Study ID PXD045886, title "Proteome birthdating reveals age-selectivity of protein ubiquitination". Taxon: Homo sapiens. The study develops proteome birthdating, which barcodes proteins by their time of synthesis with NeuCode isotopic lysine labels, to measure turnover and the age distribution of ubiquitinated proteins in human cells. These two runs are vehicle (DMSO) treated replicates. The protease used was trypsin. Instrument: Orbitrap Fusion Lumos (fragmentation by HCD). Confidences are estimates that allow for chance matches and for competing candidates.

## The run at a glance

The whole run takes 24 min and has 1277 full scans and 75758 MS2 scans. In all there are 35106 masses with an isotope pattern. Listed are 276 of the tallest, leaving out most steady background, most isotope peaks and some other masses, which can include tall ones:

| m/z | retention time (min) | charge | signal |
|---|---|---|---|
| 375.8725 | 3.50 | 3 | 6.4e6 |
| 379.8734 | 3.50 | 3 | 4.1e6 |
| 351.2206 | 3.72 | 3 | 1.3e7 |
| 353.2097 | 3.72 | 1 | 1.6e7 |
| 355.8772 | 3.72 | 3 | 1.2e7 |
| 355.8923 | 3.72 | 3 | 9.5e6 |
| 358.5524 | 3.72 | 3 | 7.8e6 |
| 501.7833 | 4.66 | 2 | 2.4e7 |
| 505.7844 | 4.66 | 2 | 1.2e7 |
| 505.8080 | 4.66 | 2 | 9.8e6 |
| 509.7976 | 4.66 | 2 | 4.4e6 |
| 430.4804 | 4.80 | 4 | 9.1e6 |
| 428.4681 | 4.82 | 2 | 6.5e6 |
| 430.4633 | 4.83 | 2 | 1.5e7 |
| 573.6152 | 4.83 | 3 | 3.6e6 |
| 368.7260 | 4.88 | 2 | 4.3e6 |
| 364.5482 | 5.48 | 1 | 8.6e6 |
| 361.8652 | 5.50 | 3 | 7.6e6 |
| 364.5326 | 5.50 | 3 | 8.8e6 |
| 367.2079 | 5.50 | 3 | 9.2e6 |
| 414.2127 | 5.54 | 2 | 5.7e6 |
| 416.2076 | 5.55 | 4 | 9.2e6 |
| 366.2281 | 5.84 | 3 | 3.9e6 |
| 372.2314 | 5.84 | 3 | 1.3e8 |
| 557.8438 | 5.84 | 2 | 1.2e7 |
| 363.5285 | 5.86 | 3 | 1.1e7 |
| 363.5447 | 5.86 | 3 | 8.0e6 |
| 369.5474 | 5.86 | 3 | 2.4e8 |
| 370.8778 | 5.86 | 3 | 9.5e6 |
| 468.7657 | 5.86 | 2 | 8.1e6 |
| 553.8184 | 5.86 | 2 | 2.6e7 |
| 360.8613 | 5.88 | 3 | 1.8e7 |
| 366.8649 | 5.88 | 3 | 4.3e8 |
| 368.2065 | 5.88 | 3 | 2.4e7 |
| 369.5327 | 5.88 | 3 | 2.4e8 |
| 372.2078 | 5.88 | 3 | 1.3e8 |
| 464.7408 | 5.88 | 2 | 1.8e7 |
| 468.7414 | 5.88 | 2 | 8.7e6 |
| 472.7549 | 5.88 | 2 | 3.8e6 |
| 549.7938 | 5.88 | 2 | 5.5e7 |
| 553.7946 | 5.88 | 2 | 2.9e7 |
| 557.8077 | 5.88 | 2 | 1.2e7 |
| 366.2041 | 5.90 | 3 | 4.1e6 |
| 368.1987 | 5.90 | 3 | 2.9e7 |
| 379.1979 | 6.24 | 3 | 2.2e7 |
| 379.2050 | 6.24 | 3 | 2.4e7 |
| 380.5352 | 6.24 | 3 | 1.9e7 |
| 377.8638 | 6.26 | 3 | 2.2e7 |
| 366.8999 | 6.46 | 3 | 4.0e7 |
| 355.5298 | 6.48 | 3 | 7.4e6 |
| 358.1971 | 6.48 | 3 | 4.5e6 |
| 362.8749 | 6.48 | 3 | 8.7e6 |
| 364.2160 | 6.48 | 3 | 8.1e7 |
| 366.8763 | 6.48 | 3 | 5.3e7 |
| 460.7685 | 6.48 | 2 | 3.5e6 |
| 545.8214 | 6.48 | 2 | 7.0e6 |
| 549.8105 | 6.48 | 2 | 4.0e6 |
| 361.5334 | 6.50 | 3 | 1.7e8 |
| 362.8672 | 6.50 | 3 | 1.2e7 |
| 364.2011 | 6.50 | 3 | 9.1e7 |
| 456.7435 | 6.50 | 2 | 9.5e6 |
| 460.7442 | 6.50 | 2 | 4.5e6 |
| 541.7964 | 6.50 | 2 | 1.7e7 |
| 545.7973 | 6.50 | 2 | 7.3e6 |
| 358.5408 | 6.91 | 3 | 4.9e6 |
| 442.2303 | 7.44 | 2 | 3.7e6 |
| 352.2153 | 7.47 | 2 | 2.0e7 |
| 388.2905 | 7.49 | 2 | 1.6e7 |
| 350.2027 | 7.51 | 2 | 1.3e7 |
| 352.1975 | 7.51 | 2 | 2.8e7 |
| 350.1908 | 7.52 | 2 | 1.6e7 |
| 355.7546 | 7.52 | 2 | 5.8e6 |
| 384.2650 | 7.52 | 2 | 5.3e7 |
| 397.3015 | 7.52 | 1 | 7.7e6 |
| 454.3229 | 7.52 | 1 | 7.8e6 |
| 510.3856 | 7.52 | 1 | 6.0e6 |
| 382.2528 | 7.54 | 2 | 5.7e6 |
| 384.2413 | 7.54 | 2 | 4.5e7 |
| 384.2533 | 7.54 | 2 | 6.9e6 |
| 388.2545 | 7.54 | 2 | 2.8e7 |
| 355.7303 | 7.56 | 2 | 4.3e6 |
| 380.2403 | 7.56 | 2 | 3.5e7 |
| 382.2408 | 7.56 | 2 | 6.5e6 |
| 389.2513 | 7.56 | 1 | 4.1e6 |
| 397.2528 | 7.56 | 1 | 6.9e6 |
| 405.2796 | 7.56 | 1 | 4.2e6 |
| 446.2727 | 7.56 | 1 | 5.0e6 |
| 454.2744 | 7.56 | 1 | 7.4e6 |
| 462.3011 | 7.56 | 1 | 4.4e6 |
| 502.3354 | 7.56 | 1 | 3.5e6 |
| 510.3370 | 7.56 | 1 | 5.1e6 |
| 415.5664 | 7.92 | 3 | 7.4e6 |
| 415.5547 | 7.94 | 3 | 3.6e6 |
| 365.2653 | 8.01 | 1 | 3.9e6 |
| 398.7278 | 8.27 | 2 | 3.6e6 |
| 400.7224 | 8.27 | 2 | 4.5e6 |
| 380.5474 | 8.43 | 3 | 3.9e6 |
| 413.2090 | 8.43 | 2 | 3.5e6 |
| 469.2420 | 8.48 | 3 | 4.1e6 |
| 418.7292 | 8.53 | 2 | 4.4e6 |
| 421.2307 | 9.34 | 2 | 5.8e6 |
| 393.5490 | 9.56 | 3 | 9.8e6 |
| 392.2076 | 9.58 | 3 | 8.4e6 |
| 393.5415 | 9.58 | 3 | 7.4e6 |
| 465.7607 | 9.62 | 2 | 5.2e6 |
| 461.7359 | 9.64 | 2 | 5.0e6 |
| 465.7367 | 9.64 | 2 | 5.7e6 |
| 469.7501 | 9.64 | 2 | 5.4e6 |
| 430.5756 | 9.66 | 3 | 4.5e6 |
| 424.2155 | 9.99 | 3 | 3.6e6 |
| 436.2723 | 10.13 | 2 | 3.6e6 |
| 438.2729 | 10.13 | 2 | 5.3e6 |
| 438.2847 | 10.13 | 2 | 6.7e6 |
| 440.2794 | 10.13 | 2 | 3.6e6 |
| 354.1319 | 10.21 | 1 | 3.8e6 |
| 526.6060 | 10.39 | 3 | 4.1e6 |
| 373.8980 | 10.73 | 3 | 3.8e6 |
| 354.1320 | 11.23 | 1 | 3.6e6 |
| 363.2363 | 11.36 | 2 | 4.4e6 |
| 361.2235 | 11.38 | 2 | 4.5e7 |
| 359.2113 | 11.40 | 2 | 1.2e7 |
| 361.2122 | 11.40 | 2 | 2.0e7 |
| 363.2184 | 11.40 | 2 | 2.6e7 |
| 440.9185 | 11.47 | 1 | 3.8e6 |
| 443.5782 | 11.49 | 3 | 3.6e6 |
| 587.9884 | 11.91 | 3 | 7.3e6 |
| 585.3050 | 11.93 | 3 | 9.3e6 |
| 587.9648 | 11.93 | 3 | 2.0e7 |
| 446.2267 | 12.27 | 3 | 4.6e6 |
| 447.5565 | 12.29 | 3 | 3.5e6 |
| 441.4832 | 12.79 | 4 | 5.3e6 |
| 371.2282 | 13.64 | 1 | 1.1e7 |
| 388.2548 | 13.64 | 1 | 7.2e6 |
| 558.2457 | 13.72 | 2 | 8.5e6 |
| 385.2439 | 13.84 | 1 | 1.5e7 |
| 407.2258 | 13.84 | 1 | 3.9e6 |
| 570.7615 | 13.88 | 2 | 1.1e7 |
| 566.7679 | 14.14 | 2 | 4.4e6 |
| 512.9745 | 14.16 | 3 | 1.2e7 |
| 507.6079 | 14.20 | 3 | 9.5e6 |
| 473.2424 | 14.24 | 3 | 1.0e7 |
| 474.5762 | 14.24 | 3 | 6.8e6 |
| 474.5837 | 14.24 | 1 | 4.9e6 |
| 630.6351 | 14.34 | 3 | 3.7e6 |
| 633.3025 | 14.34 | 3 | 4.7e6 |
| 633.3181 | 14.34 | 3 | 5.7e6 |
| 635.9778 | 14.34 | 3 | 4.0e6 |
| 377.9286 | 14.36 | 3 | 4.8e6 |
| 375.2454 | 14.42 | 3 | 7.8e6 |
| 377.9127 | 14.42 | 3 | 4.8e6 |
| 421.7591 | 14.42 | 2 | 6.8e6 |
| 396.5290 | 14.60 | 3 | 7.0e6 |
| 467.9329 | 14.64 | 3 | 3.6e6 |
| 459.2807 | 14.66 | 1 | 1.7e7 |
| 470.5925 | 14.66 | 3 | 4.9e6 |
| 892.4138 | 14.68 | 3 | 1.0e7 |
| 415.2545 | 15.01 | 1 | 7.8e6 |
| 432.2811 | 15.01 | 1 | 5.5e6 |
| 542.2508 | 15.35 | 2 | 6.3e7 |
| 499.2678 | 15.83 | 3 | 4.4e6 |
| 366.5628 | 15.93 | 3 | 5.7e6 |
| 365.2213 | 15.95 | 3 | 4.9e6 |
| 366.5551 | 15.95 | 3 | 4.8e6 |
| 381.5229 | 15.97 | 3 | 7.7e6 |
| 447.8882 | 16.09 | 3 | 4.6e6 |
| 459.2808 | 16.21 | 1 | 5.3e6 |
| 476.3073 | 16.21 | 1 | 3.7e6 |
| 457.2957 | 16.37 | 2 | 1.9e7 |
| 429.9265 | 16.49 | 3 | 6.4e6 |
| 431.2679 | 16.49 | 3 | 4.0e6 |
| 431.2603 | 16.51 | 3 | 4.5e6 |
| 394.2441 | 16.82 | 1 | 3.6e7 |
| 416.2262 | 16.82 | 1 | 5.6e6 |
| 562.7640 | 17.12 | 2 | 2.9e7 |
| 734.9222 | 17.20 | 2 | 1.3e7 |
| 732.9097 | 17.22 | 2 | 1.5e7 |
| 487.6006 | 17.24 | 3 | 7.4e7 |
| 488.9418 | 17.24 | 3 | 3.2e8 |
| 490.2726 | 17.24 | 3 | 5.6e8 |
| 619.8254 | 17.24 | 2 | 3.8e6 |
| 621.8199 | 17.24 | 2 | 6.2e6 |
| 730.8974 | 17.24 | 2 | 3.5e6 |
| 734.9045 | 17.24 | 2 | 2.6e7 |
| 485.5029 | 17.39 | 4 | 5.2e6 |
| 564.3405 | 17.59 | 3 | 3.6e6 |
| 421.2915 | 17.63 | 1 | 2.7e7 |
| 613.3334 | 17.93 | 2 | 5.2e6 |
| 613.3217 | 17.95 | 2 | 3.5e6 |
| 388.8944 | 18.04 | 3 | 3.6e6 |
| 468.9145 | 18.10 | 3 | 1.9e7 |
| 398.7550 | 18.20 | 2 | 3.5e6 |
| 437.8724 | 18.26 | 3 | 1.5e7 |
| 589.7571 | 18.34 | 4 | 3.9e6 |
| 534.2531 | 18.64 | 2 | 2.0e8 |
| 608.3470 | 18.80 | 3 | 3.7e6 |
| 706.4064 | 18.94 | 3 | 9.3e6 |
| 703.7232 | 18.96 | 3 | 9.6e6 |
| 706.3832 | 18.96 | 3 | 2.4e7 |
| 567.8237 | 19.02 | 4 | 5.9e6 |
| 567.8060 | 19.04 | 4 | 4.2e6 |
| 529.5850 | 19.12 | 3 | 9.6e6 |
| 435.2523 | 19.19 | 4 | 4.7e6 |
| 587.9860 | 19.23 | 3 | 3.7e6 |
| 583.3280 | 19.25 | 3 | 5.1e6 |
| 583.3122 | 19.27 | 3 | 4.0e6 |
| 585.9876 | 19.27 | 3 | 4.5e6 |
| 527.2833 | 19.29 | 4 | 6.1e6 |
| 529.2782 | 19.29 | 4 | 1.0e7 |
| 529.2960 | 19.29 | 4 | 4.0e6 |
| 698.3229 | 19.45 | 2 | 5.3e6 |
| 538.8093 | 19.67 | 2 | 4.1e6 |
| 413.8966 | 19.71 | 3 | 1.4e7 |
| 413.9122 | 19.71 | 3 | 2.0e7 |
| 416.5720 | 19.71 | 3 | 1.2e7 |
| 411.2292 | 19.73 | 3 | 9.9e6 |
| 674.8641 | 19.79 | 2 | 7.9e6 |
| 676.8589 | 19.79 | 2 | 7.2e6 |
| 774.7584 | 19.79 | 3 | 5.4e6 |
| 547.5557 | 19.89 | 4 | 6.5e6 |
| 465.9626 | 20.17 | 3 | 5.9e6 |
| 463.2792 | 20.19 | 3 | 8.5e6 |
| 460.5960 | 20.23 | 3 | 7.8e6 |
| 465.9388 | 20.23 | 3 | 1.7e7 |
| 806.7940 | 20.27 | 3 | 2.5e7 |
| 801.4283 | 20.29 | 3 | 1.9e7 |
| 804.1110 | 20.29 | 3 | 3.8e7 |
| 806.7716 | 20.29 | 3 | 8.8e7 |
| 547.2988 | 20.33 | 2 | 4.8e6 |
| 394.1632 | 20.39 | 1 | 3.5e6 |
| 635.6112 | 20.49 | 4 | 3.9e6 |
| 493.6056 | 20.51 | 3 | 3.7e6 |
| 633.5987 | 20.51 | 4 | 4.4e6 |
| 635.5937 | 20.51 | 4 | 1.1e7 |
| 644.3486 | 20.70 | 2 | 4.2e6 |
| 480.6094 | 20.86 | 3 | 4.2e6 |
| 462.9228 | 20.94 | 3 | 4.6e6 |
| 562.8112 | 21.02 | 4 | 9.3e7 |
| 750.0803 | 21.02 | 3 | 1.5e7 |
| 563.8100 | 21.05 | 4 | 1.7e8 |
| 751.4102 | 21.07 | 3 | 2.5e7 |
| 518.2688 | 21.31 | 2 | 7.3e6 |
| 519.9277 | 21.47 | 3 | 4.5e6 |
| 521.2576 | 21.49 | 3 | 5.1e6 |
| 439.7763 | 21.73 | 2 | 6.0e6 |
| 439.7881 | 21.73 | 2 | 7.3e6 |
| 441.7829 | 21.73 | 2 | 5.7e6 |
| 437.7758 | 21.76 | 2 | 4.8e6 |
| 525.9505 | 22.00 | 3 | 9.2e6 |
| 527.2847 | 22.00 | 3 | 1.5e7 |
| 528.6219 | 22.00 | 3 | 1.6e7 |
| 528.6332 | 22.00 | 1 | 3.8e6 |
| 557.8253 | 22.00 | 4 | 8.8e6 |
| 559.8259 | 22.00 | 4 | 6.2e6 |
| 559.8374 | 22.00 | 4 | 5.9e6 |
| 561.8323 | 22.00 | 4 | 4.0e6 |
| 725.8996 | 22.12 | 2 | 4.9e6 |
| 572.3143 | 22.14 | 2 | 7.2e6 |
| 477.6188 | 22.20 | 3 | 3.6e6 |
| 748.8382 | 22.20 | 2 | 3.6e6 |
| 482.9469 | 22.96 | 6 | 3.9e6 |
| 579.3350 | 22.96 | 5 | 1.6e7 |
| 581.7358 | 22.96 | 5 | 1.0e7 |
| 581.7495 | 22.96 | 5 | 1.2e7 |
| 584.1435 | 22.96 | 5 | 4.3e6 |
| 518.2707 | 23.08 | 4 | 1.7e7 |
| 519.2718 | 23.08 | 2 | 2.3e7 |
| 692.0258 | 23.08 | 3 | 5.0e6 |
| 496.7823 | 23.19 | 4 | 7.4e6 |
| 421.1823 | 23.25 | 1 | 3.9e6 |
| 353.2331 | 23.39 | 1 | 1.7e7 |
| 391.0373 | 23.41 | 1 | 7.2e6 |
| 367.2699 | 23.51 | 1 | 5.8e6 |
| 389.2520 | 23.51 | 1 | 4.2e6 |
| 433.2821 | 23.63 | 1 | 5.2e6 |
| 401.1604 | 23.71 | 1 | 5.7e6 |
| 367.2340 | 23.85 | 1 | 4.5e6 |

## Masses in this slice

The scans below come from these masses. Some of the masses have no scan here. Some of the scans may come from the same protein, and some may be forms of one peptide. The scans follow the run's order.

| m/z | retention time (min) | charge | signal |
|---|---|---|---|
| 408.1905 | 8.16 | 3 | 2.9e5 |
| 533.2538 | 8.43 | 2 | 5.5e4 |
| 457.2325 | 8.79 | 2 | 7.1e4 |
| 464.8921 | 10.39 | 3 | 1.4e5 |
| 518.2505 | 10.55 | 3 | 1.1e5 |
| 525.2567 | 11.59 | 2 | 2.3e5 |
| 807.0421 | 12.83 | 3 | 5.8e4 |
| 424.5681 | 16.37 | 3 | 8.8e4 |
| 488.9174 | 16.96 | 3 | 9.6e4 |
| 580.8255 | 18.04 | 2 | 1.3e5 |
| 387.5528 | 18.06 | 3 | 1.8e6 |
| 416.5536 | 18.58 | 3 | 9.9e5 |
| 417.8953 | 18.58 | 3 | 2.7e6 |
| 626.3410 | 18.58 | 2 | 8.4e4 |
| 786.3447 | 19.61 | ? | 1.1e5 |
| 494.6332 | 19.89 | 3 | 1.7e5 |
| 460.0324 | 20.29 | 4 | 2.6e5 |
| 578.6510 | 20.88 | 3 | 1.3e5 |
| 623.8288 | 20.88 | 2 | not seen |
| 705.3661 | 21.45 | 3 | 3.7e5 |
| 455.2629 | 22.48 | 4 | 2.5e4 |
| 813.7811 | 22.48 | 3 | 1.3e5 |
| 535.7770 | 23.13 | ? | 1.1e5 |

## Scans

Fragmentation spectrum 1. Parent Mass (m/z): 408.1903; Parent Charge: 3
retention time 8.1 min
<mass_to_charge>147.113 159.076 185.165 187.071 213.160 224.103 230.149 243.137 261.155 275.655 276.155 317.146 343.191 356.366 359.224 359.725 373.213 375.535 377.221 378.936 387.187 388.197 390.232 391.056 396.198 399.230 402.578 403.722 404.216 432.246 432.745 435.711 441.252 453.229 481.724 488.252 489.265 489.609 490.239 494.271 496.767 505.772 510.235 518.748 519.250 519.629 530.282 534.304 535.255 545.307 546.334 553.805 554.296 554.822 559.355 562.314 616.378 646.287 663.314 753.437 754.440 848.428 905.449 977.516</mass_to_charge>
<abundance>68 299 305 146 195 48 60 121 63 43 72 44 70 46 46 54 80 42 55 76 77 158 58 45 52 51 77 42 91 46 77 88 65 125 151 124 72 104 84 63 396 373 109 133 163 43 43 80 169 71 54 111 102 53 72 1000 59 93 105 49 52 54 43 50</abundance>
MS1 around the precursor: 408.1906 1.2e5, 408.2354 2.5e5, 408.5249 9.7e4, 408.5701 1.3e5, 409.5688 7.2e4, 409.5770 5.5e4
Explained peaks: y1 at 147.11, y2 at 276.16, y3 at 404.22, y4 at 535.26, y5 at 663.31, y6 at 905.45, y6++ at 453.23, y7++ at 518.75, b2 at 187.07, y3-NH3 at 387.19, y5-NH3 at 646.29, y7-NH3++ at 510.24, a2 at 159.08, y7++ isotope at 519.25
Peptide candidates:
#1 DAMK(gg)QMQEK | high
Source protein: Synaptic vesicle membrane protein VAT-1 homolog (VAT1, Q99536)

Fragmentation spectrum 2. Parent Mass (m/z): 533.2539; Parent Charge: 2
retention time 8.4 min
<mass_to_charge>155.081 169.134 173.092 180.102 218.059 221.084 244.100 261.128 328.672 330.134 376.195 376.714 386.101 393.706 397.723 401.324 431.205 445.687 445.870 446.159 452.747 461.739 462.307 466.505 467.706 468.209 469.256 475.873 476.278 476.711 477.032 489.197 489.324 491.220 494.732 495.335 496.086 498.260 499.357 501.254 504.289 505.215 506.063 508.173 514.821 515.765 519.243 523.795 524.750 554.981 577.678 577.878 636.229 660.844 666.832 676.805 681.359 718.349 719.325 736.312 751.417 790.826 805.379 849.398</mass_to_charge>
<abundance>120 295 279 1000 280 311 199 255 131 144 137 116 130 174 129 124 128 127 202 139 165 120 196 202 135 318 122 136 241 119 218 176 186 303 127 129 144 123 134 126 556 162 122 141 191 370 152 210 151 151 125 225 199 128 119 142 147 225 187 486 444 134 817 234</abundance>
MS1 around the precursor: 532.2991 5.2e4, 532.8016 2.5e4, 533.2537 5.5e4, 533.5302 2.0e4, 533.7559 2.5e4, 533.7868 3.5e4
Explained peaks: y3 at 376.20, y4 at 491.22, y6 at 718.35, y7 at 805.38, y8++ at 476.71, b2 at 261.13, y8-H2O++ at 467.71, precursor-CH4SO++ at 501.25
Peptide candidates:
#1 LM(ox)SNLDSNR | high
Source protein: Protein S100-A4 (S100A4, P26447)

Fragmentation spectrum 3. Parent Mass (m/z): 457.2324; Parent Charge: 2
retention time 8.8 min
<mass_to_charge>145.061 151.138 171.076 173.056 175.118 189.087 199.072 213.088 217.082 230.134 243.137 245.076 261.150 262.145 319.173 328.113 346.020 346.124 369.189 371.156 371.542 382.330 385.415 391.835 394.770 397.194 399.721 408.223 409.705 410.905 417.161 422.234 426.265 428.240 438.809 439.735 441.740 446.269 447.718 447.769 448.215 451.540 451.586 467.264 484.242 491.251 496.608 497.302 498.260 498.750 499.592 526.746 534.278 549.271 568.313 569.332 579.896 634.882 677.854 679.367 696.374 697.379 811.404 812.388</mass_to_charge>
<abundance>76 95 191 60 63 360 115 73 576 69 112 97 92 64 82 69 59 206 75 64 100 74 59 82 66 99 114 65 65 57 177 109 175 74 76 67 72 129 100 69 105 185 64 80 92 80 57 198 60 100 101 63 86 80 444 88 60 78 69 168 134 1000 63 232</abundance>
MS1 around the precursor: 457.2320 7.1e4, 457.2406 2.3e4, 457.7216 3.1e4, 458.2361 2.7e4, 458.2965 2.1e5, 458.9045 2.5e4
Explained peaks: y1 at 151.14, y3 at 426.27, y4 at 497.30, y6 at 697.38, b2 at 217.08, b3 at 346.12, b4 at 417.16, y6-H2O at 679.37, b2-H2O at 199.07, b3-H2O at 328.11, a2 at 189.09
Peptide candidates:
#1 TDEAAFQK(+4) | high
Source protein: Protein S100-A4 (S100A4, P26447)

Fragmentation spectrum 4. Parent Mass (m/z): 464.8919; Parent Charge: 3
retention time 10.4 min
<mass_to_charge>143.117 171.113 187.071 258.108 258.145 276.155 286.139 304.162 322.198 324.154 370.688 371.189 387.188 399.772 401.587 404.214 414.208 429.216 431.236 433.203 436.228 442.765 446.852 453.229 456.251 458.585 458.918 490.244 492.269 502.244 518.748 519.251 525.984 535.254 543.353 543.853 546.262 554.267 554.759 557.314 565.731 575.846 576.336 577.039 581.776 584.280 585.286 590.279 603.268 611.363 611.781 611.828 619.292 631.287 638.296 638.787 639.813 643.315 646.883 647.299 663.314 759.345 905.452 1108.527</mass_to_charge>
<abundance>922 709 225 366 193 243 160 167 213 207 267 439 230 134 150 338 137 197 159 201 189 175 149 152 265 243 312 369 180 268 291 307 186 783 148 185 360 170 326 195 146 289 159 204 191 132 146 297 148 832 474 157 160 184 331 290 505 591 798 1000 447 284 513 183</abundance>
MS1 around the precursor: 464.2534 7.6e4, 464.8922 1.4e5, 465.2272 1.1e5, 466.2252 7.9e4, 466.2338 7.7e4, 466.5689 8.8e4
Compared with scan 1, this peptide measures about 170.10 Da heavier. The peaks in common include scan 1's y2, y3, y4, y5, y6, y6++ and y7++.
Explained peaks: y2 at 276.16, y3 at 404.21, y4 at 535.25, y5 at 663.31, y6 at 905.45, y6++ at 453.23, y7++ at 518.75, y8++ at 554.27, y9++ at 611.78, y10++ at 647.30, b2 at 171.11, b3 at 286.14, y3-NH3 at 387.19, y9-NH3++ at 603.27, y10-H2O++ at 638.30, y10-NH3++ at 638.79, a2 at 143.12, a3 at 258.15, int. ADA at 258.11, int. MK(gg)Q at 502.24, y7++ isotope at 519.25
Peptide candidates:
#1 VADAMK(gg)QMQEK | high
Source protein: Synaptic vesicle membrane protein VAT-1 homolog (VAT1, Q99536)

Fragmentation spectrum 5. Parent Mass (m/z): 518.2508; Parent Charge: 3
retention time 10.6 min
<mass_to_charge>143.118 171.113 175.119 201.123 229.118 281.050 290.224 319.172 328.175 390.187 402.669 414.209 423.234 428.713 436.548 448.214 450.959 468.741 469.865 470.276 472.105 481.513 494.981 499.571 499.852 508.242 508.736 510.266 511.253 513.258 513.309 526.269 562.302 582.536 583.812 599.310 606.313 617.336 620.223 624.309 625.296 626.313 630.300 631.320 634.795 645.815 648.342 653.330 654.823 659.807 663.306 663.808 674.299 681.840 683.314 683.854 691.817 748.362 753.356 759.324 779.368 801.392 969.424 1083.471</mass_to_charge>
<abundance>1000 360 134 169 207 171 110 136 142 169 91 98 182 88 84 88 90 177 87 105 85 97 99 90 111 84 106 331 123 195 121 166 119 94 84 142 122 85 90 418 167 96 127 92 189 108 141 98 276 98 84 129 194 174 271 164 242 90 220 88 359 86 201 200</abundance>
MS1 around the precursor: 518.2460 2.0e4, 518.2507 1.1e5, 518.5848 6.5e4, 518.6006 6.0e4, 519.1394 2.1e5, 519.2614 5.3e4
Explained peaks: y1 at 175.12, y3 at 423.23, y4 at 510.27, y5 at 624.31, y6 at 753.36, y8 at 969.42, y9 at 1083.47, y10++ at 663.31, y11++ at 691.82, y12++ at 748.36, b2 at 171.11, b4 at 470.28, b6-H2O at 653.33, a2 at 143.12, int. GK(gg)N at 414.21, y10++ isotope at 663.81
Peptide candidates:
#1 GLGK(gg)NSEENSTFR | high
Source protein: Protocadherin beta-11 (PCDHB11, Q9Y5F2)

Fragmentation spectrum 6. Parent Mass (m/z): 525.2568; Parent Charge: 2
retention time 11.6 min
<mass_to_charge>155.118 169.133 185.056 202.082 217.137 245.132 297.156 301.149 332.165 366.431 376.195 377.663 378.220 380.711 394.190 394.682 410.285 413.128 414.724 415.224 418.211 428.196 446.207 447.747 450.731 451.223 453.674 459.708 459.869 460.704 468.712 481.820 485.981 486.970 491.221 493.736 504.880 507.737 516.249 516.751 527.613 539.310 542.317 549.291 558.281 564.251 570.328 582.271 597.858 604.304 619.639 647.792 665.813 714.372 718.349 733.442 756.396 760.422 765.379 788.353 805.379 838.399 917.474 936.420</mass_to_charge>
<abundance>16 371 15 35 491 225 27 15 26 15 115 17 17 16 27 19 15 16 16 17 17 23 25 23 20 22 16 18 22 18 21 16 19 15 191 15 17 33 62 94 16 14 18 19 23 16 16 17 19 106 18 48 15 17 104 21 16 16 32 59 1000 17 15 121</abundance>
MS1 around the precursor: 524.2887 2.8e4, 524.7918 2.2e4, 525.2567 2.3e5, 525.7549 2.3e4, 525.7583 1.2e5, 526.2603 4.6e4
Compared with scan 2, this peptide measures about 15.99 Da lighter. Recurring here: scan 2's y3, y4, y6 and y7. Shifted by that mass, divided by the ion's charge: scan 2's b2 to 245.13, y8++ to 468.71.
Explained peaks: y3 at 376.20, y4 at 491.22, y5 at 604.30, y6 at 718.35, y7 at 805.38, y8 at 936.42, y8++ at 468.71, b2 at 245.13, b3 at 332.17, b4 at 446.21, y7-NH3 at 788.35, y7-H2O++ at 394.19, y7-NH3++ at 394.68, y8-H2O++ at 459.71, b4-H2O at 428.20, a2 at 217.14, a4 at 418.21, precursor-H2O++ at 516.25, int. SN at 202.08
Peptide candidates:
#1 LMSNLDSNR | high
Source protein: Protein S100-A4 (S100A4, P26447)

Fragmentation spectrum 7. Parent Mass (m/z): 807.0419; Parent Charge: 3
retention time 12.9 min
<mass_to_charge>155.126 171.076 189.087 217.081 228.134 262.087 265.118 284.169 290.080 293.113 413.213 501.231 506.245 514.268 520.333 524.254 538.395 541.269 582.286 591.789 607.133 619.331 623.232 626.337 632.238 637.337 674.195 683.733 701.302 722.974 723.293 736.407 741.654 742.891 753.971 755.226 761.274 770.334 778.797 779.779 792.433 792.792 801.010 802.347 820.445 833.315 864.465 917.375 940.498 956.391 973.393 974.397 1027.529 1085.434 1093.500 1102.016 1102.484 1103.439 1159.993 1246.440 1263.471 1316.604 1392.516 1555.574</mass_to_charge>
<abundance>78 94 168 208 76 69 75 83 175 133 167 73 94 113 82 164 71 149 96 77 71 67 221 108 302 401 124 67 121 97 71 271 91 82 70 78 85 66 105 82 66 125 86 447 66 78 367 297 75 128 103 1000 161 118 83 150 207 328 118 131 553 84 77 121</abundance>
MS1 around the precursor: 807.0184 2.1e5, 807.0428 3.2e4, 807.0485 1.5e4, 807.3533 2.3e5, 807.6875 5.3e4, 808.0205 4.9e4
Explained peaks: y9++ at 582.29, b2 at 293.11, b6 at 623.23, a2 at 265.12
Peptide candidates:
#1 EYGDTGEIWFGEESM(ox)NRLIR isolated at M+1 | very low

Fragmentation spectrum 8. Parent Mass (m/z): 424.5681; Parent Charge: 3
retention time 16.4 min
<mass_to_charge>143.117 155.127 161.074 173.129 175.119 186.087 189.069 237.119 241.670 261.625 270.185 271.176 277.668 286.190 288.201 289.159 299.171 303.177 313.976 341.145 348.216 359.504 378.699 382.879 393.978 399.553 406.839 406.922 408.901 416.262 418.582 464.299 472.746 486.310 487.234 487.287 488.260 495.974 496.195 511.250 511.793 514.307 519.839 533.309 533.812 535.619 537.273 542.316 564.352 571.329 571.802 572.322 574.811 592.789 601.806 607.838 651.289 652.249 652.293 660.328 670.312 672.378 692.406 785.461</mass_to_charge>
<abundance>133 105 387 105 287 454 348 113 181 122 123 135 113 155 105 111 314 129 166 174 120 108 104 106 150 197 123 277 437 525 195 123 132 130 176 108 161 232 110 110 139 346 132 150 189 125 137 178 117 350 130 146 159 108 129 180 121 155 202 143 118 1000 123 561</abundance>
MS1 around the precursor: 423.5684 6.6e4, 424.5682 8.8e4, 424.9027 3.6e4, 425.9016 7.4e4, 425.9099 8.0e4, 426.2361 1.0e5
Explained peaks: y1 at 175.12, y3 at 514.31, y4 at 571.33, y5 at 672.38, y6 at 785.46, y9++ at 542.32, y10++ at 607.84, b2 at 189.07, b5 at 487.23, y9-H2O++ at 533.31, a2 at 161.07, int. ANL at 299.17, y9-H2O++ isotope at 533.81
Peptide candidates:
#1 GMANLLTGPK(gg)R | high
Source protein: Synaptic vesicle membrane protein VAT-1 homolog (VAT1, Q99536)

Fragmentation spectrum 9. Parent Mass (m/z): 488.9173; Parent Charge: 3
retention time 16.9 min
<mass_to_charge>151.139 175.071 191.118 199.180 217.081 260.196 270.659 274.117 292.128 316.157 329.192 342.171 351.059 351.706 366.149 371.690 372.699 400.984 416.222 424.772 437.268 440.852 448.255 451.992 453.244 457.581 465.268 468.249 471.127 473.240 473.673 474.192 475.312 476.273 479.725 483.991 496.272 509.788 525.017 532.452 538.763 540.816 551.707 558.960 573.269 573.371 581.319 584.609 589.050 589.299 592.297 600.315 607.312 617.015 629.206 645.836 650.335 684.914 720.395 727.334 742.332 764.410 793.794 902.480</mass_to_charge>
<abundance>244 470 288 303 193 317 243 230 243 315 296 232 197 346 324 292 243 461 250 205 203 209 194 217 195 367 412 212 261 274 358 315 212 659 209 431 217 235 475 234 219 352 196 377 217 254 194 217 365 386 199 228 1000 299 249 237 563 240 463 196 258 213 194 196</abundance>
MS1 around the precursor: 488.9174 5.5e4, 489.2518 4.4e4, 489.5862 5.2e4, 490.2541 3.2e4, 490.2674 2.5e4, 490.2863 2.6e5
Explained peaks: y2 at 260.20, y4 at 476.27, y5 at 607.31, y6 at 720.40, y9++ at 581.32, y10++ at 645.84, b2 at 175.07, y5-H2O at 589.30, b6-H2O at 727.33
Peptide candidates:
#1 SSEK(gg)QALMSELK | high
Source protein: Platelet-derived growth factor receptor alpha (PDGFRA, P16234) (or a close relative)

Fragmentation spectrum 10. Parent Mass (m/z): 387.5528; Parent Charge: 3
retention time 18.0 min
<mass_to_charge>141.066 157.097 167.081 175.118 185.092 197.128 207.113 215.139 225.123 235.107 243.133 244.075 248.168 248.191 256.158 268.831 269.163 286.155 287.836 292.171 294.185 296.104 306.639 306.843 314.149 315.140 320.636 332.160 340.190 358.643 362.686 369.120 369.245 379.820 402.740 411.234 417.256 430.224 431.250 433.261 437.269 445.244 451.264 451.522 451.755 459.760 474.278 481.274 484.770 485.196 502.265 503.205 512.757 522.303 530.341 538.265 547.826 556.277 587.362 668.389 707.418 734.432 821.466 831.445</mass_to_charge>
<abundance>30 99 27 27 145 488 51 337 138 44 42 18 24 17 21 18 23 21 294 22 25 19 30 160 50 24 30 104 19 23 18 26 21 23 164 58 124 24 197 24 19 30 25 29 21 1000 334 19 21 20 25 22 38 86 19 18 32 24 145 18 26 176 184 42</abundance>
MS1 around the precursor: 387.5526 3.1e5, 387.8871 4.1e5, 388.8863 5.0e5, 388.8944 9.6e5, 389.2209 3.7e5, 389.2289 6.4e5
Explained peaks: y1 at 175.12, y2 at 417.26, y3 at 474.28, y4 at 587.36, y4++ at 294.19, y5 at 734.43, y6 at 821.47, y6++ at 411.23, y7++ at 459.76, y7+++ at 306.84, b2 at 243.13, b3 at 340.19, b2-H2O at 225.12, b5-H2O at 556.28, a2 at 215.14, int. PS-CO at 157.10, int. PS-H2O at 167.08, int. PS at 185.09, int. SF-CO at 207.11, int. SF at 235.11, int. PSF-H2O at 314.15, int. PSF at 332.16, int. LPSF at 445.24, int. PSFLG at 502.27
Peptide candidates:
#1 ELPSFLGK(gg)R | high
Source protein: Protein S100-A4 (S100A4, P26447)

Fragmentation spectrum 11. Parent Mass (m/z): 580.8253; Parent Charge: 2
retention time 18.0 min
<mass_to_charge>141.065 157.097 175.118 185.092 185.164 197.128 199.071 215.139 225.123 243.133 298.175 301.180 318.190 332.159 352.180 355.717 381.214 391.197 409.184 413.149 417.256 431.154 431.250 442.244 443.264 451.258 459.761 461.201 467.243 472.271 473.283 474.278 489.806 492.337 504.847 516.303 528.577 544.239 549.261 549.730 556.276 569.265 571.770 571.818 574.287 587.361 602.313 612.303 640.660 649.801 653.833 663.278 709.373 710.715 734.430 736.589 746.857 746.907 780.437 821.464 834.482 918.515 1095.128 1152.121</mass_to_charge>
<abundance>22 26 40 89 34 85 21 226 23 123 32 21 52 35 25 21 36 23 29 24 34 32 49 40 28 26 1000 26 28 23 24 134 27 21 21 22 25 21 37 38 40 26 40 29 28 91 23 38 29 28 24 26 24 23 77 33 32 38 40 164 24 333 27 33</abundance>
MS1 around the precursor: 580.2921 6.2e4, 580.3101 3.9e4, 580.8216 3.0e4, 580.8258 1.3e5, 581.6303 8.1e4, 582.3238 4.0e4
Same neutral mass as scan 10, in a different charge state and at about the same time. Recurring here: that scan's b2, y1, y2, y3, y4, y5, y6 and y7++.
Explained peaks: y1 at 175.12, y2 at 417.26, y3 at 474.28, y4 at 587.36, y5 at 734.43, y6 at 821.46, y7 at 918.52, y7++ at 459.76, y8++ at 516.30, b2 at 243.13, b5 at 574.29, b2-H2O at 225.12, b5-H2O at 556.28, a2 at 215.14, precursor-H2O++ at 571.82, int. PS-CO at 157.10, int. PS at 185.09, int. LPS at 298.18, int. PSF at 332.16
Peptide candidates:
#1 ELPSFLGK(gg)R | high
Source protein: Protein S100-A4 (S100A4, P26447)

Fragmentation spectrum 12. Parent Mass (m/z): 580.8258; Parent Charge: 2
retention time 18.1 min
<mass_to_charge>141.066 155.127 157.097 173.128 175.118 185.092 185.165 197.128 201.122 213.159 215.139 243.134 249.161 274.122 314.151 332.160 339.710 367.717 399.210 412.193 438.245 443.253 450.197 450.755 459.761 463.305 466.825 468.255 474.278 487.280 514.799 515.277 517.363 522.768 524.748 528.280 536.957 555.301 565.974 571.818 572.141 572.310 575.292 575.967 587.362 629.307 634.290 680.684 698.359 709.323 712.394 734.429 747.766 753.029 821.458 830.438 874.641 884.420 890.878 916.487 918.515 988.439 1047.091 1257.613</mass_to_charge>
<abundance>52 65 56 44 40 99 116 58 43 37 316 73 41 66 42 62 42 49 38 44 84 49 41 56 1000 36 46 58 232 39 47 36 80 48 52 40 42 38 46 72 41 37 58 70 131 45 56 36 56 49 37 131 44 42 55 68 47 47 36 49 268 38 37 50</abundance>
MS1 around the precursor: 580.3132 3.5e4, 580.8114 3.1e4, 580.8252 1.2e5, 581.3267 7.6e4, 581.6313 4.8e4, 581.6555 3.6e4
The same neutral mass as scan 10, in a different charge state and at about the same time. The peaks in common include that scan's b2, y1, y3, y4, y5, y6 and y7++.
Explained peaks: y1 at 175.12, y3 at 474.28, y4 at 587.36, y5 at 734.43, y5++ at 367.72, y6 at 821.46, y7 at 918.52, y7++ at 459.76, b2 at 243.13, y7-H2O++ at 450.76, a2 at 215.14, precursor-H2O++ at 571.82, precursor-NH3++ at 572.31, int. PS-CO at 157.10, int. PS at 185.09, int. PSF-H2O at 314.15, int. PSF at 332.16
Peptide candidates:
#1 ELPSFLGK(gg)R | high
Source protein: Protein S100-A4 (S100A4, P26447)

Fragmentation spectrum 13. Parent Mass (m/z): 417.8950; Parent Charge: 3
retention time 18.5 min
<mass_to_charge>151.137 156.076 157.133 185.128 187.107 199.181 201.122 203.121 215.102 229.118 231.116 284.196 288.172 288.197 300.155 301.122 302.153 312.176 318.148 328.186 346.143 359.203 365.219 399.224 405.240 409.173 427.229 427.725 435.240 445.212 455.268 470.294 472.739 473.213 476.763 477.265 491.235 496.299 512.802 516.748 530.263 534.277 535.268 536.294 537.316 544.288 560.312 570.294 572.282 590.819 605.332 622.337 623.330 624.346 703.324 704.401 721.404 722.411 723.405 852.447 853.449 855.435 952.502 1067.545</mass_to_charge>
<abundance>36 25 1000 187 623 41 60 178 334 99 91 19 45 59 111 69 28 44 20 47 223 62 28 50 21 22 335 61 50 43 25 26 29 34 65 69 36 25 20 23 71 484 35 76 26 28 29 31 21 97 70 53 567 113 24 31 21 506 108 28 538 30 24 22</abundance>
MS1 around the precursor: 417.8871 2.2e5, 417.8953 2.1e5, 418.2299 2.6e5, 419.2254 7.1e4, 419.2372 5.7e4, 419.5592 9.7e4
Explained peaks: y1 at 151.14, y2 at 288.20, y5++ at 312.18, y6 at 722.41, y7 at 853.45, y7++ at 427.23, y8++ at 476.76, y9 at 1067.55, y9++ at 534.28, y10++ at 590.82, b2 at 185.13, b3 at 300.16, b4 at 399.22, b5 at 530.26, y5-H2O at 605.33, y6-H2O at 704.40, a2 at 157.13, int. VS at 187.11, int. LD-CO at 201.12, int. VM-CO at 203.12, int. DV at 215.10, int. LD at 229.12, int. VM at 231.12, int. MVS at 318.15, int. LDV at 328.19, int. DVM at 346.14, int. DVMV at 445.21, int. STFH at 473.21, y8++ isotope at 477.27
Peptide candidates:
#1 ALDVMVSTFHK(+4) | high
Source protein: Protein S100-A4 (S100A4, P26447)

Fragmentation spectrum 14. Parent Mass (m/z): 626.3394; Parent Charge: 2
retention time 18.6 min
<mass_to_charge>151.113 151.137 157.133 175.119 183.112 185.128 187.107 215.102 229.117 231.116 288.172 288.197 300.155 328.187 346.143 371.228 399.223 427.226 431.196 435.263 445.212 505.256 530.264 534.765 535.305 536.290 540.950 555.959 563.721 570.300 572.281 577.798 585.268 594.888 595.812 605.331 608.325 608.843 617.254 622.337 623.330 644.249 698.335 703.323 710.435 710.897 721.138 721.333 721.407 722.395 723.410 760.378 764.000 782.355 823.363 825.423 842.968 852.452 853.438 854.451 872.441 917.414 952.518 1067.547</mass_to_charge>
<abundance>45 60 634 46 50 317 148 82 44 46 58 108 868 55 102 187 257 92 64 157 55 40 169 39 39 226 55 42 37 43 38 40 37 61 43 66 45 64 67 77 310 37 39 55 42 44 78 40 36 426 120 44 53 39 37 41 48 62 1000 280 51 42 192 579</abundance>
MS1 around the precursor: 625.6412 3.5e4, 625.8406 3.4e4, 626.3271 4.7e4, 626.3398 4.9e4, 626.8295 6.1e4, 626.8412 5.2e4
Same neutral mass as scan 13, in a different charge state and at about the same time. Shared peaks include that scan's b2, b3, b4, b5, y1, y2, y7++ and y9.
Explained peaks: y1 at 151.14, y2 at 288.20, y3 at 435.26, y7++ at 427.23, y8 at 952.52, y9 at 1067.55, b2 at 185.13, b3 at 300.16, b4 at 399.22, b5 at 530.26, y5-H2O at 605.33, a2 at 157.13, a4 at 371.23, int. VS at 187.11, int. DV at 215.10, int. LD at 229.12, int. VM at 231.12, int. LDV at 328.19, int. DVM at 346.14, int. DVMV at 445.21
Peptide candidates:
#1 ALDVMVSTFHK(+4) | high
Source protein: Protein S100-A4 (S100A4, P26447)

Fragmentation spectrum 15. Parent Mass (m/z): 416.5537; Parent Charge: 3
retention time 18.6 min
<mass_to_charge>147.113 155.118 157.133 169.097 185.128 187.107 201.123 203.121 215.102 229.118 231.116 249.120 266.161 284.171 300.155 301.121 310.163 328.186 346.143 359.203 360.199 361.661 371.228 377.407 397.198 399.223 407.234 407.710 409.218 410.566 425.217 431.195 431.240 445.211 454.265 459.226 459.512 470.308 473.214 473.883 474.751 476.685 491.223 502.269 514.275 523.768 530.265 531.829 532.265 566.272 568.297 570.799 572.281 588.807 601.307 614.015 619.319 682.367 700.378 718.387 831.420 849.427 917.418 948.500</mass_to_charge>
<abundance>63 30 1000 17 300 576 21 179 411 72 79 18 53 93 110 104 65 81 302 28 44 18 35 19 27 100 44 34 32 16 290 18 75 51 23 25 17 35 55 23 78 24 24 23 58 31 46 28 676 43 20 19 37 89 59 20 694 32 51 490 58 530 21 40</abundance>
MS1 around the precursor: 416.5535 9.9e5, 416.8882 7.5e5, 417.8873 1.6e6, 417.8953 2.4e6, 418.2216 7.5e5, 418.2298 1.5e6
Compared with scan 13, this peptide measures about 4.02 Da lighter. The peaks in common include scan 13's b2, b3, b4 and b5. Shifted by that mass, divided by the ion's charge: scan 13's y1 to 147.11, y2 to 284.17, y5++ to 310.16, y6 to 718.39, y7 to 849.43.
Explained peaks: y1 at 147.11, y2 at 284.17, y3 at 431.24, y5 at 619.32, y5++ at 310.16, y6 at 718.39, y7 at 849.43, y7++ at 425.22, y8 at 948.50, y8++ at 474.75, y9++ at 532.27, y10++ at 588.81, b2 at 185.13, b3 at 300.16, b4 at 399.22, b5 at 530.27, y2-H2O at 266.16, y4-H2O at 514.28, y5-H2O at 601.31, y6-H2O at 700.38, y7-H2O at 831.42, a2 at 157.13, a4 at 371.23, a5 at 502.27, int. VS-H2O at 169.10, int. VS at 187.11, int. LD-CO at 201.12, int. VM-CO at 203.12, int. DV at 215.10, int. LD at 229.12, int. VM at 231.12, int. LDV at 328.19, int. DVM at 346.14, int. DVMV at 445.21, int. LDVM at 459.23, int. STFH at 473.21
Peptide candidates:
#1 ALDVMVSTFHK | high
Source protein: Protein S100-A4 (S100A4, P26447)

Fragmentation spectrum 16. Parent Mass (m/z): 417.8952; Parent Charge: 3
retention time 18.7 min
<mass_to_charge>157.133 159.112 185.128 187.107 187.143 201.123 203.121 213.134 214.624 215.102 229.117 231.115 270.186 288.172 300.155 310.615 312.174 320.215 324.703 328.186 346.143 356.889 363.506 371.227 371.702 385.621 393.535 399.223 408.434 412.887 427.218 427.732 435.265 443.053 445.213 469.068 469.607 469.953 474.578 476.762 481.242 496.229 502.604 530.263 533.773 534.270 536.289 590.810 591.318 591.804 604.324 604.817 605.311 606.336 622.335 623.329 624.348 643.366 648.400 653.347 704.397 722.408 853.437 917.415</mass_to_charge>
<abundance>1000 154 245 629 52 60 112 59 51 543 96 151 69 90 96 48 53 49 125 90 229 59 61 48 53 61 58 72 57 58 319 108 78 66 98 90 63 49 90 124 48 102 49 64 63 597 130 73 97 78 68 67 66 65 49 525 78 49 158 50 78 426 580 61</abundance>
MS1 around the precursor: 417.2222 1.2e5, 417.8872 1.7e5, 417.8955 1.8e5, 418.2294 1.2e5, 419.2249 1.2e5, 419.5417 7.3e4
Same neutral mass as scan 14, in a different charge state and at about the same time. The peaks in common include that scan's b2, b3, b4, b5 and y3.
Explained peaks: y3 at 435.27, y5++ at 312.17, y6 at 722.41, y7 at 853.44, y8++ at 476.76, y9++ at 534.27, y10++ at 590.81, b2 at 185.13, b3 at 300.16, b4 at 399.22, b5 at 530.26, y2-H2O at 270.19, y6-H2O at 704.40, a2 at 157.13, a4 at 371.23, int. LDV at 328.19, int. DVM at 346.14
Peptide candidates:
#1 ALDVMVSTFHK(+4) | high
Source protein: Protein S100-A4 (S100A4, P26447)

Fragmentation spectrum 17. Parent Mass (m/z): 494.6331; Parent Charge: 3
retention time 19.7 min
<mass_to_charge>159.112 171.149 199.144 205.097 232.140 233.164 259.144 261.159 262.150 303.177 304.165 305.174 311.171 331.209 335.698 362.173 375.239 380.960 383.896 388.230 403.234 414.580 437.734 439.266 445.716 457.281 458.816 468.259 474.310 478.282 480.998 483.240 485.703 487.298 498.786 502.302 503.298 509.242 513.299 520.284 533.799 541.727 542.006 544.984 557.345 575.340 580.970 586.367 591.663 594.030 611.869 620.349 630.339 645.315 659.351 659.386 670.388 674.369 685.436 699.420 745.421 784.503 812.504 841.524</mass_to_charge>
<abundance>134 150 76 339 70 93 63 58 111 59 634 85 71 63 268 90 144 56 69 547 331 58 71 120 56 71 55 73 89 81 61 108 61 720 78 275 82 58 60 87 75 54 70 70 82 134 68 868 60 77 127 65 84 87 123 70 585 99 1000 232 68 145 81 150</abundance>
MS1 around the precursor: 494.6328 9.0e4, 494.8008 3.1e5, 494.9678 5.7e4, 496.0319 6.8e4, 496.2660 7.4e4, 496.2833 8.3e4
Explained peaks: y6 at 670.39, y6++ at 335.70, b2 at 261.16, b3 at 503.30, b5 at 699.42, b6 at 812.50, b11-H2O++ at 659.39, a2 at 233.16
Peptide candidates:
#1 FLK(gg)PVIPNIQAK | fairly high
Source protein: Protocadherin beta-11 (PCDHB11, Q9Y5F2)
Looks chimeric with: FGVVVVGVGR, 2+, precursor 494.80. Ions: b2 at 205.10, y2 at 232.14, b3 at 304.17, y3 at 331.21, y4 at 388.23, b4 at 403.23, y5 at 487.30, b5 at 502.30, y6 at 586.37, y7 at 685.44, y8 at 784.50, y9 at 841.52

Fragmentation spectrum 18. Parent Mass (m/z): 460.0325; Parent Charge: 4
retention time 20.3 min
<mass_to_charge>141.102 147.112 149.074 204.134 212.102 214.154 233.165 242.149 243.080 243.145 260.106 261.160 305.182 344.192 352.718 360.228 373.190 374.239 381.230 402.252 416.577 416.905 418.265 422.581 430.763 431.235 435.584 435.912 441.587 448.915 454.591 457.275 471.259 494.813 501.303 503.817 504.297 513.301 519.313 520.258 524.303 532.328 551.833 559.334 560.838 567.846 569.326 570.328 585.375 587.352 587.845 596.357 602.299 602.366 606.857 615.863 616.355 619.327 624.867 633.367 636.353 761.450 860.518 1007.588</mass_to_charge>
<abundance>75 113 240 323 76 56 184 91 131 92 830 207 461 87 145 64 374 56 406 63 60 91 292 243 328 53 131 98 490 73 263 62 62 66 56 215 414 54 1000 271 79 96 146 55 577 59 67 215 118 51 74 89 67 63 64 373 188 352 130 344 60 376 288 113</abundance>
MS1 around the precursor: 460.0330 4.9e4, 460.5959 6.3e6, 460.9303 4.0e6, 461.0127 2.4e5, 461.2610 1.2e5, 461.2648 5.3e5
Explained peaks: y1 at 147.11, y2 at 204.13, y4 at 374.24, y10++ at 570.33, b2 at 261.16, b5 at 585.38, b11-H2O++ at 602.37, a2 at 233.17
Peptide candidates:
#1 FLKPVIPNIQAK(gg)GLGK | medium
#2 FLK(gg)PVIPNIQAKGLGK | very low
The fragments leave the site open.
Source protein: Protocadherin beta-11 (PCDHB11, Q9Y5F2)

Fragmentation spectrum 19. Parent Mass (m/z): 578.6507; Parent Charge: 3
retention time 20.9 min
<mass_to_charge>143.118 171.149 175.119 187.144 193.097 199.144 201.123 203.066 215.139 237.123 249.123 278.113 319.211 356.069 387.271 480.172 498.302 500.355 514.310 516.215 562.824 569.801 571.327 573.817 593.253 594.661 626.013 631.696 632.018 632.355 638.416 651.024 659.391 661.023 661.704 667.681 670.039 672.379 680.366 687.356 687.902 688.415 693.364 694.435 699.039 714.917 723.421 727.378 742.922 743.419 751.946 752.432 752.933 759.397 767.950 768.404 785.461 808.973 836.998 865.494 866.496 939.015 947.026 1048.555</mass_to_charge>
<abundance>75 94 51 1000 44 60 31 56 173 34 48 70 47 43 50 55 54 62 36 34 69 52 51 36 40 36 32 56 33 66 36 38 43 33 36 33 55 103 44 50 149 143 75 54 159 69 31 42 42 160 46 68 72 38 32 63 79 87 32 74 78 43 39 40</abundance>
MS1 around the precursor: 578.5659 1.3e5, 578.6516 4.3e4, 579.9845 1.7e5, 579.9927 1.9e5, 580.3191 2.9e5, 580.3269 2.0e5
Relative to scan 8, this peptide measures about 462.25 Da heavier. Recurring here: scan 8's y1, y3, y4, y5 and y6.
Explained peaks: y1 at 175.12, y3 at 514.31, y4 at 571.33, y5 at 672.38, y6 at 785.46, y13++ at 768.40, b2 at 199.14, y13-H2O++ at 759.40, a2 at 171.15
Peptide candidates:
#1 VVTYGMANLLTGPK(gg)R | fairly high
Source protein: Synaptic vesicle membrane protein VAT-1 homolog (VAT1, Q99536)

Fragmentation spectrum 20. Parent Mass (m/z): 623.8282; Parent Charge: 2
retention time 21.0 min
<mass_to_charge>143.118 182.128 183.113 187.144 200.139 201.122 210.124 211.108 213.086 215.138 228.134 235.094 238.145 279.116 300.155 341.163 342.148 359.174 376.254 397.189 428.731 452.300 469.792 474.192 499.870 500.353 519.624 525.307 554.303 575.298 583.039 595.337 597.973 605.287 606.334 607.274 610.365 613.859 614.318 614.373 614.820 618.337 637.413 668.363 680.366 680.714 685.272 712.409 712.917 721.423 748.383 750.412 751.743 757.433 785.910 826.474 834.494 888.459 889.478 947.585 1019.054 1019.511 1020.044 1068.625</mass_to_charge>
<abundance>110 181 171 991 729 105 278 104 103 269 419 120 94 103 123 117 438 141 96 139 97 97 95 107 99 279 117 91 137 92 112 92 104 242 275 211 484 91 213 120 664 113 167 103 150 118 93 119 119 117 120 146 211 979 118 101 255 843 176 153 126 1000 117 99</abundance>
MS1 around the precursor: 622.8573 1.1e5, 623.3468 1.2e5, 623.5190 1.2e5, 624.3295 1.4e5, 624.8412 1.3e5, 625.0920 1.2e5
Explained peaks: y4 at 452.30, y6 at 610.37, y7 at 757.43, y8 at 888.46, y9 at 1019.51, b2 at 228.13, b3 at 359.17, b2-H2O at 210.12, b2-NH3 at 211.11, b3-H2O at 341.16, b3-NH3 at 342.15, a2 at 200.14, precursor-H2O++ at 614.82
Peptide candidates:
#1 QVMMFSATLSK(+4) | high
Source protein: Spliceosome RNA helicase DDX39B (DDX39B, Q13838)

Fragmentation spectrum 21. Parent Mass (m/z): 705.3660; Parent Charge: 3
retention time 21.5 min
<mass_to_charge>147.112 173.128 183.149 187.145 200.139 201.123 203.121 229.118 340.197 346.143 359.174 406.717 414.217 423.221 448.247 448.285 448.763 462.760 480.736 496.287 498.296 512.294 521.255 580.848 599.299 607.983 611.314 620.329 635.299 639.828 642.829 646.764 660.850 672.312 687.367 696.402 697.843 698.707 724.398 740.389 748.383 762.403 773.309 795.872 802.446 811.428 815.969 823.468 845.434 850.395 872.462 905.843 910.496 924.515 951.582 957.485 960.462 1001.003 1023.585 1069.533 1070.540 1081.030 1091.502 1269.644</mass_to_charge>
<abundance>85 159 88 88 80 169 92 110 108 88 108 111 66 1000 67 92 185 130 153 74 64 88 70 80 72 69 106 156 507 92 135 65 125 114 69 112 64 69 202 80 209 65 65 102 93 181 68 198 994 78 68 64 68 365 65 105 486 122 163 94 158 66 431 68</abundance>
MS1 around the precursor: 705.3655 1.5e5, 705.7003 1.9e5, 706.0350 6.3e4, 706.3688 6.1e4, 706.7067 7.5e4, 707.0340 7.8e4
Explained peaks: y1 at 147.11, y5 at 521.26, y7 at 635.30, y8 at 748.38, y9 at 845.43, y9++ at 423.22, y10 at 960.46, y10++ at 480.74, y11 at 1091.50, y18++ at 957.49, y19++ at 1001.00, b2 at 201.12, b6 at 696.40, b7 at 811.43, b8 at 924.52, b8++ at 462.76, b9 at 1023.59, b9++ at 512.29, b11 at 1269.64, b13++ at 740.39, y2-H2O at 200.14, y9-H2O++ at 414.22, a2 at 173.13, int. DI at 229.12, int. PK(gg) at 340.20, int. VMD at 346.14, int. PK(gg)GV at 496.29, int. PK(gg)GVD at 611.31, int. PK(gg)GVDI at 724.40
Peptide candidates:
#1 ISPK(gg)GVDIVMDPLGGSDTAK | high
Source protein: Synaptic vesicle membrane protein VAT-1 homolog (VAT1, Q99536)

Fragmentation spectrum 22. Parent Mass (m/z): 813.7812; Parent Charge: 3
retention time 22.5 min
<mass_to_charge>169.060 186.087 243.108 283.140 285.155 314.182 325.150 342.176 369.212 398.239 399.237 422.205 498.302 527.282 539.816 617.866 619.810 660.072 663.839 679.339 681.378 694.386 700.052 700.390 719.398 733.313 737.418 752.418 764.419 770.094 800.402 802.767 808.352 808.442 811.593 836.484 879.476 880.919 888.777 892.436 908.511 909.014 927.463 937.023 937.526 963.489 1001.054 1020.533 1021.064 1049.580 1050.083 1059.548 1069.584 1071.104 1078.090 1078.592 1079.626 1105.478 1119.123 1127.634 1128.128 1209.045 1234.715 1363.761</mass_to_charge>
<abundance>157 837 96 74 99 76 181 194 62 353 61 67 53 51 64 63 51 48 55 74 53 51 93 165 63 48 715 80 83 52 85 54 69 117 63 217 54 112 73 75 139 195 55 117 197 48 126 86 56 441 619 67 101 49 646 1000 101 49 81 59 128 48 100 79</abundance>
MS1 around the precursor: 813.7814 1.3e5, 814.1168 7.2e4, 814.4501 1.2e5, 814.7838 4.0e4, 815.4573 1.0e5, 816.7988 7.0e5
Explained peaks: y4 at 398.24, y5 at 527.28, y7 at 737.42, y7++ at 369.21, y8 at 836.48, y9++ at 539.82, y11 at 1234.72, y11++ at 617.87, y12 at 1363.76, y16++ at 908.51, y17++ at 937.02, y19++ at 1001.05, y20++ at 1049.58, y21++ at 1078.09, y22++ at 1127.63, b2 at 186.09, b3 at 285.16, b4 at 342.18, b11 at 963.49, y21-NH3++ at 1069.58, b2-NH3 at 169.06, b4-NH3 at 325.15, b5-NH3 at 422.21, b12-NH3 at 1059.55, a4 at 314.18, int. GPGA at 283.14, int. GVK(gg) at 399.24, int. GVK(gg)V at 498.30, y16++ isotope at 909.01, y17++ isotope at 937.53, y20++ isotope at 1050.08, y21++ isotope at 1078.59, y22++ isotope at 1128.13
Peptide candidates:
#1 GQVGPGAGPLELEGVK(gg)VPLEPGPK | high
Source protein: Vasorin (VASN, Q6EMK4)

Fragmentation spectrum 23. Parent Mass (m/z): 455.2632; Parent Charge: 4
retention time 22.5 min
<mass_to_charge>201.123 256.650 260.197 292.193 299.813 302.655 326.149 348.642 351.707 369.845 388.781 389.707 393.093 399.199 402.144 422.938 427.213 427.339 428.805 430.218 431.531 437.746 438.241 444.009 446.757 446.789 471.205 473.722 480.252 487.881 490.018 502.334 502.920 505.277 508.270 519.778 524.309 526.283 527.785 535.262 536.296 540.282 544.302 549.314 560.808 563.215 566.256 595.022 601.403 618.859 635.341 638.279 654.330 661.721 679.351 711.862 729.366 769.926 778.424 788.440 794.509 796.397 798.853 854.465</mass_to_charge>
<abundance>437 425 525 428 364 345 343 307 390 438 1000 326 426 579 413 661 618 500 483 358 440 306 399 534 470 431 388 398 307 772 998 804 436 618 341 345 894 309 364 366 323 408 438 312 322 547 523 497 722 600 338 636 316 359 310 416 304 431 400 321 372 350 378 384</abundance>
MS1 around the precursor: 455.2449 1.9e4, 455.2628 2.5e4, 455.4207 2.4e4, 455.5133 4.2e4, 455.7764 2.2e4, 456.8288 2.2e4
Explained peaks: y2 at 260.20, y3 at 502.33, y4 at 601.40, b9++ at 527.79, y7-NH3++ at 519.78, b8-NH3++ at 437.75
Peptide candidates:
#1 LTLHGLQQYYVK(gg)LK | medium
#2 LTLHGLQQYYVKLK(gg) | very low
The fragments leave the site open.
Source protein: Spliceosome RNA helicase DDX39B (DDX39B, Q13838) (or a close relative)

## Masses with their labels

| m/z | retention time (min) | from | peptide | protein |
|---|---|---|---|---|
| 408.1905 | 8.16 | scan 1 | DAMK(gg)QMQEK | VAT1 |
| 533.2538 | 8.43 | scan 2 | LM(ox)SNLDSNR | S100A4 |
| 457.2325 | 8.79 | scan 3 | TDEAAFQK(+4) | S100A4 |
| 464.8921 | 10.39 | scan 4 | VADAMK(gg)QMQEK | VAT1 |
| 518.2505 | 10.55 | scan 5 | GLGK(gg)NSEENSTFR | PCDHB11 |
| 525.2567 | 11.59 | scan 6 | LMSNLDSNR | S100A4 |
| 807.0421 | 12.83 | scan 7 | EYGDTGEIWFGEESM(ox)NRLIR isolated at M+1 (only a guess) | - |
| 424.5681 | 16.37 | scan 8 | GMANLLTGPK(gg)R | VAT1 |
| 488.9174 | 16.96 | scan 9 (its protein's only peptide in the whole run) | SSEK(gg)QALMSELK | PDGFRA (or a close relative) (rests on one peptide) |
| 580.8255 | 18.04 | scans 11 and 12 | ELPSFLGK(gg)R | S100A4 |
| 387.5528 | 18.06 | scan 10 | ELPSFLGK(gg)R | S100A4 |
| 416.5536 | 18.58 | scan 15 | ALDVMVSTFHK | S100A4 |
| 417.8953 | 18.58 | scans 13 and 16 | ALDVMVSTFHK(+4) | S100A4 |
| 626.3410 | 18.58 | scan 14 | ALDVMVSTFHK(+4) | S100A4 |
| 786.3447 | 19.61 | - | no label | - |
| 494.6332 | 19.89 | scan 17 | FLK(gg)PVIPNIQAK | PCDHB11 |
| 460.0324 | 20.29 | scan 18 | FLKPVIPNIQAK(gg)GLGK (site uncertain) | PCDHB11 |
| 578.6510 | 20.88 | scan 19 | VVTYGMANLLTGPK(gg)R | VAT1 |
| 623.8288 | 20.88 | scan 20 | QVMMFSATLSK(+4) | DDX39B |
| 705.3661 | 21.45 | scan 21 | ISPK(gg)GVDIVMDPLGGSDTAK | VAT1 |
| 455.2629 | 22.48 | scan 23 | LTLHGLQQYYVK(gg)LK (site uncertain) | DDX39B (or a close relative) |
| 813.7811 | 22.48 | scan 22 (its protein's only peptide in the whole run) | GQVGPGAGPLELEGVK(gg)VPLEPGPK | VASN (rests on one peptide) |
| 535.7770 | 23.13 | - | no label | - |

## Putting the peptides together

- Scans 1, 4, 8, 19 and 21: 5 peptides of Synaptic vesicle membrane protein VAT-1 homolog (VAT1, Q99536). These scans cover residues 252-271, 282-296 and 367-377 of its 393 residues.
- Scans 2, 3, 6, 10, 11, 12, 13, 14, 15 and 16: 4 peptides of Protein S100-A4 (S100A4, P26447). These scans cover residues 8-18 and 41-66 of its 101 residues.
- Scans 5, 17 and 18: 3 peptides of Protocadherin beta-11 (PCDHB11, Q9Y5F2). These scans cover residues 766-790 of its 797 residues.
- Scans 20 and 23: 2 peptides of Spliceosome RNA helicase DDX39B (DDX39B, Q13838). These scans cover residues 223-233 and 257-270 of its 428 residues. 1 of the peptides could also come from a close relative.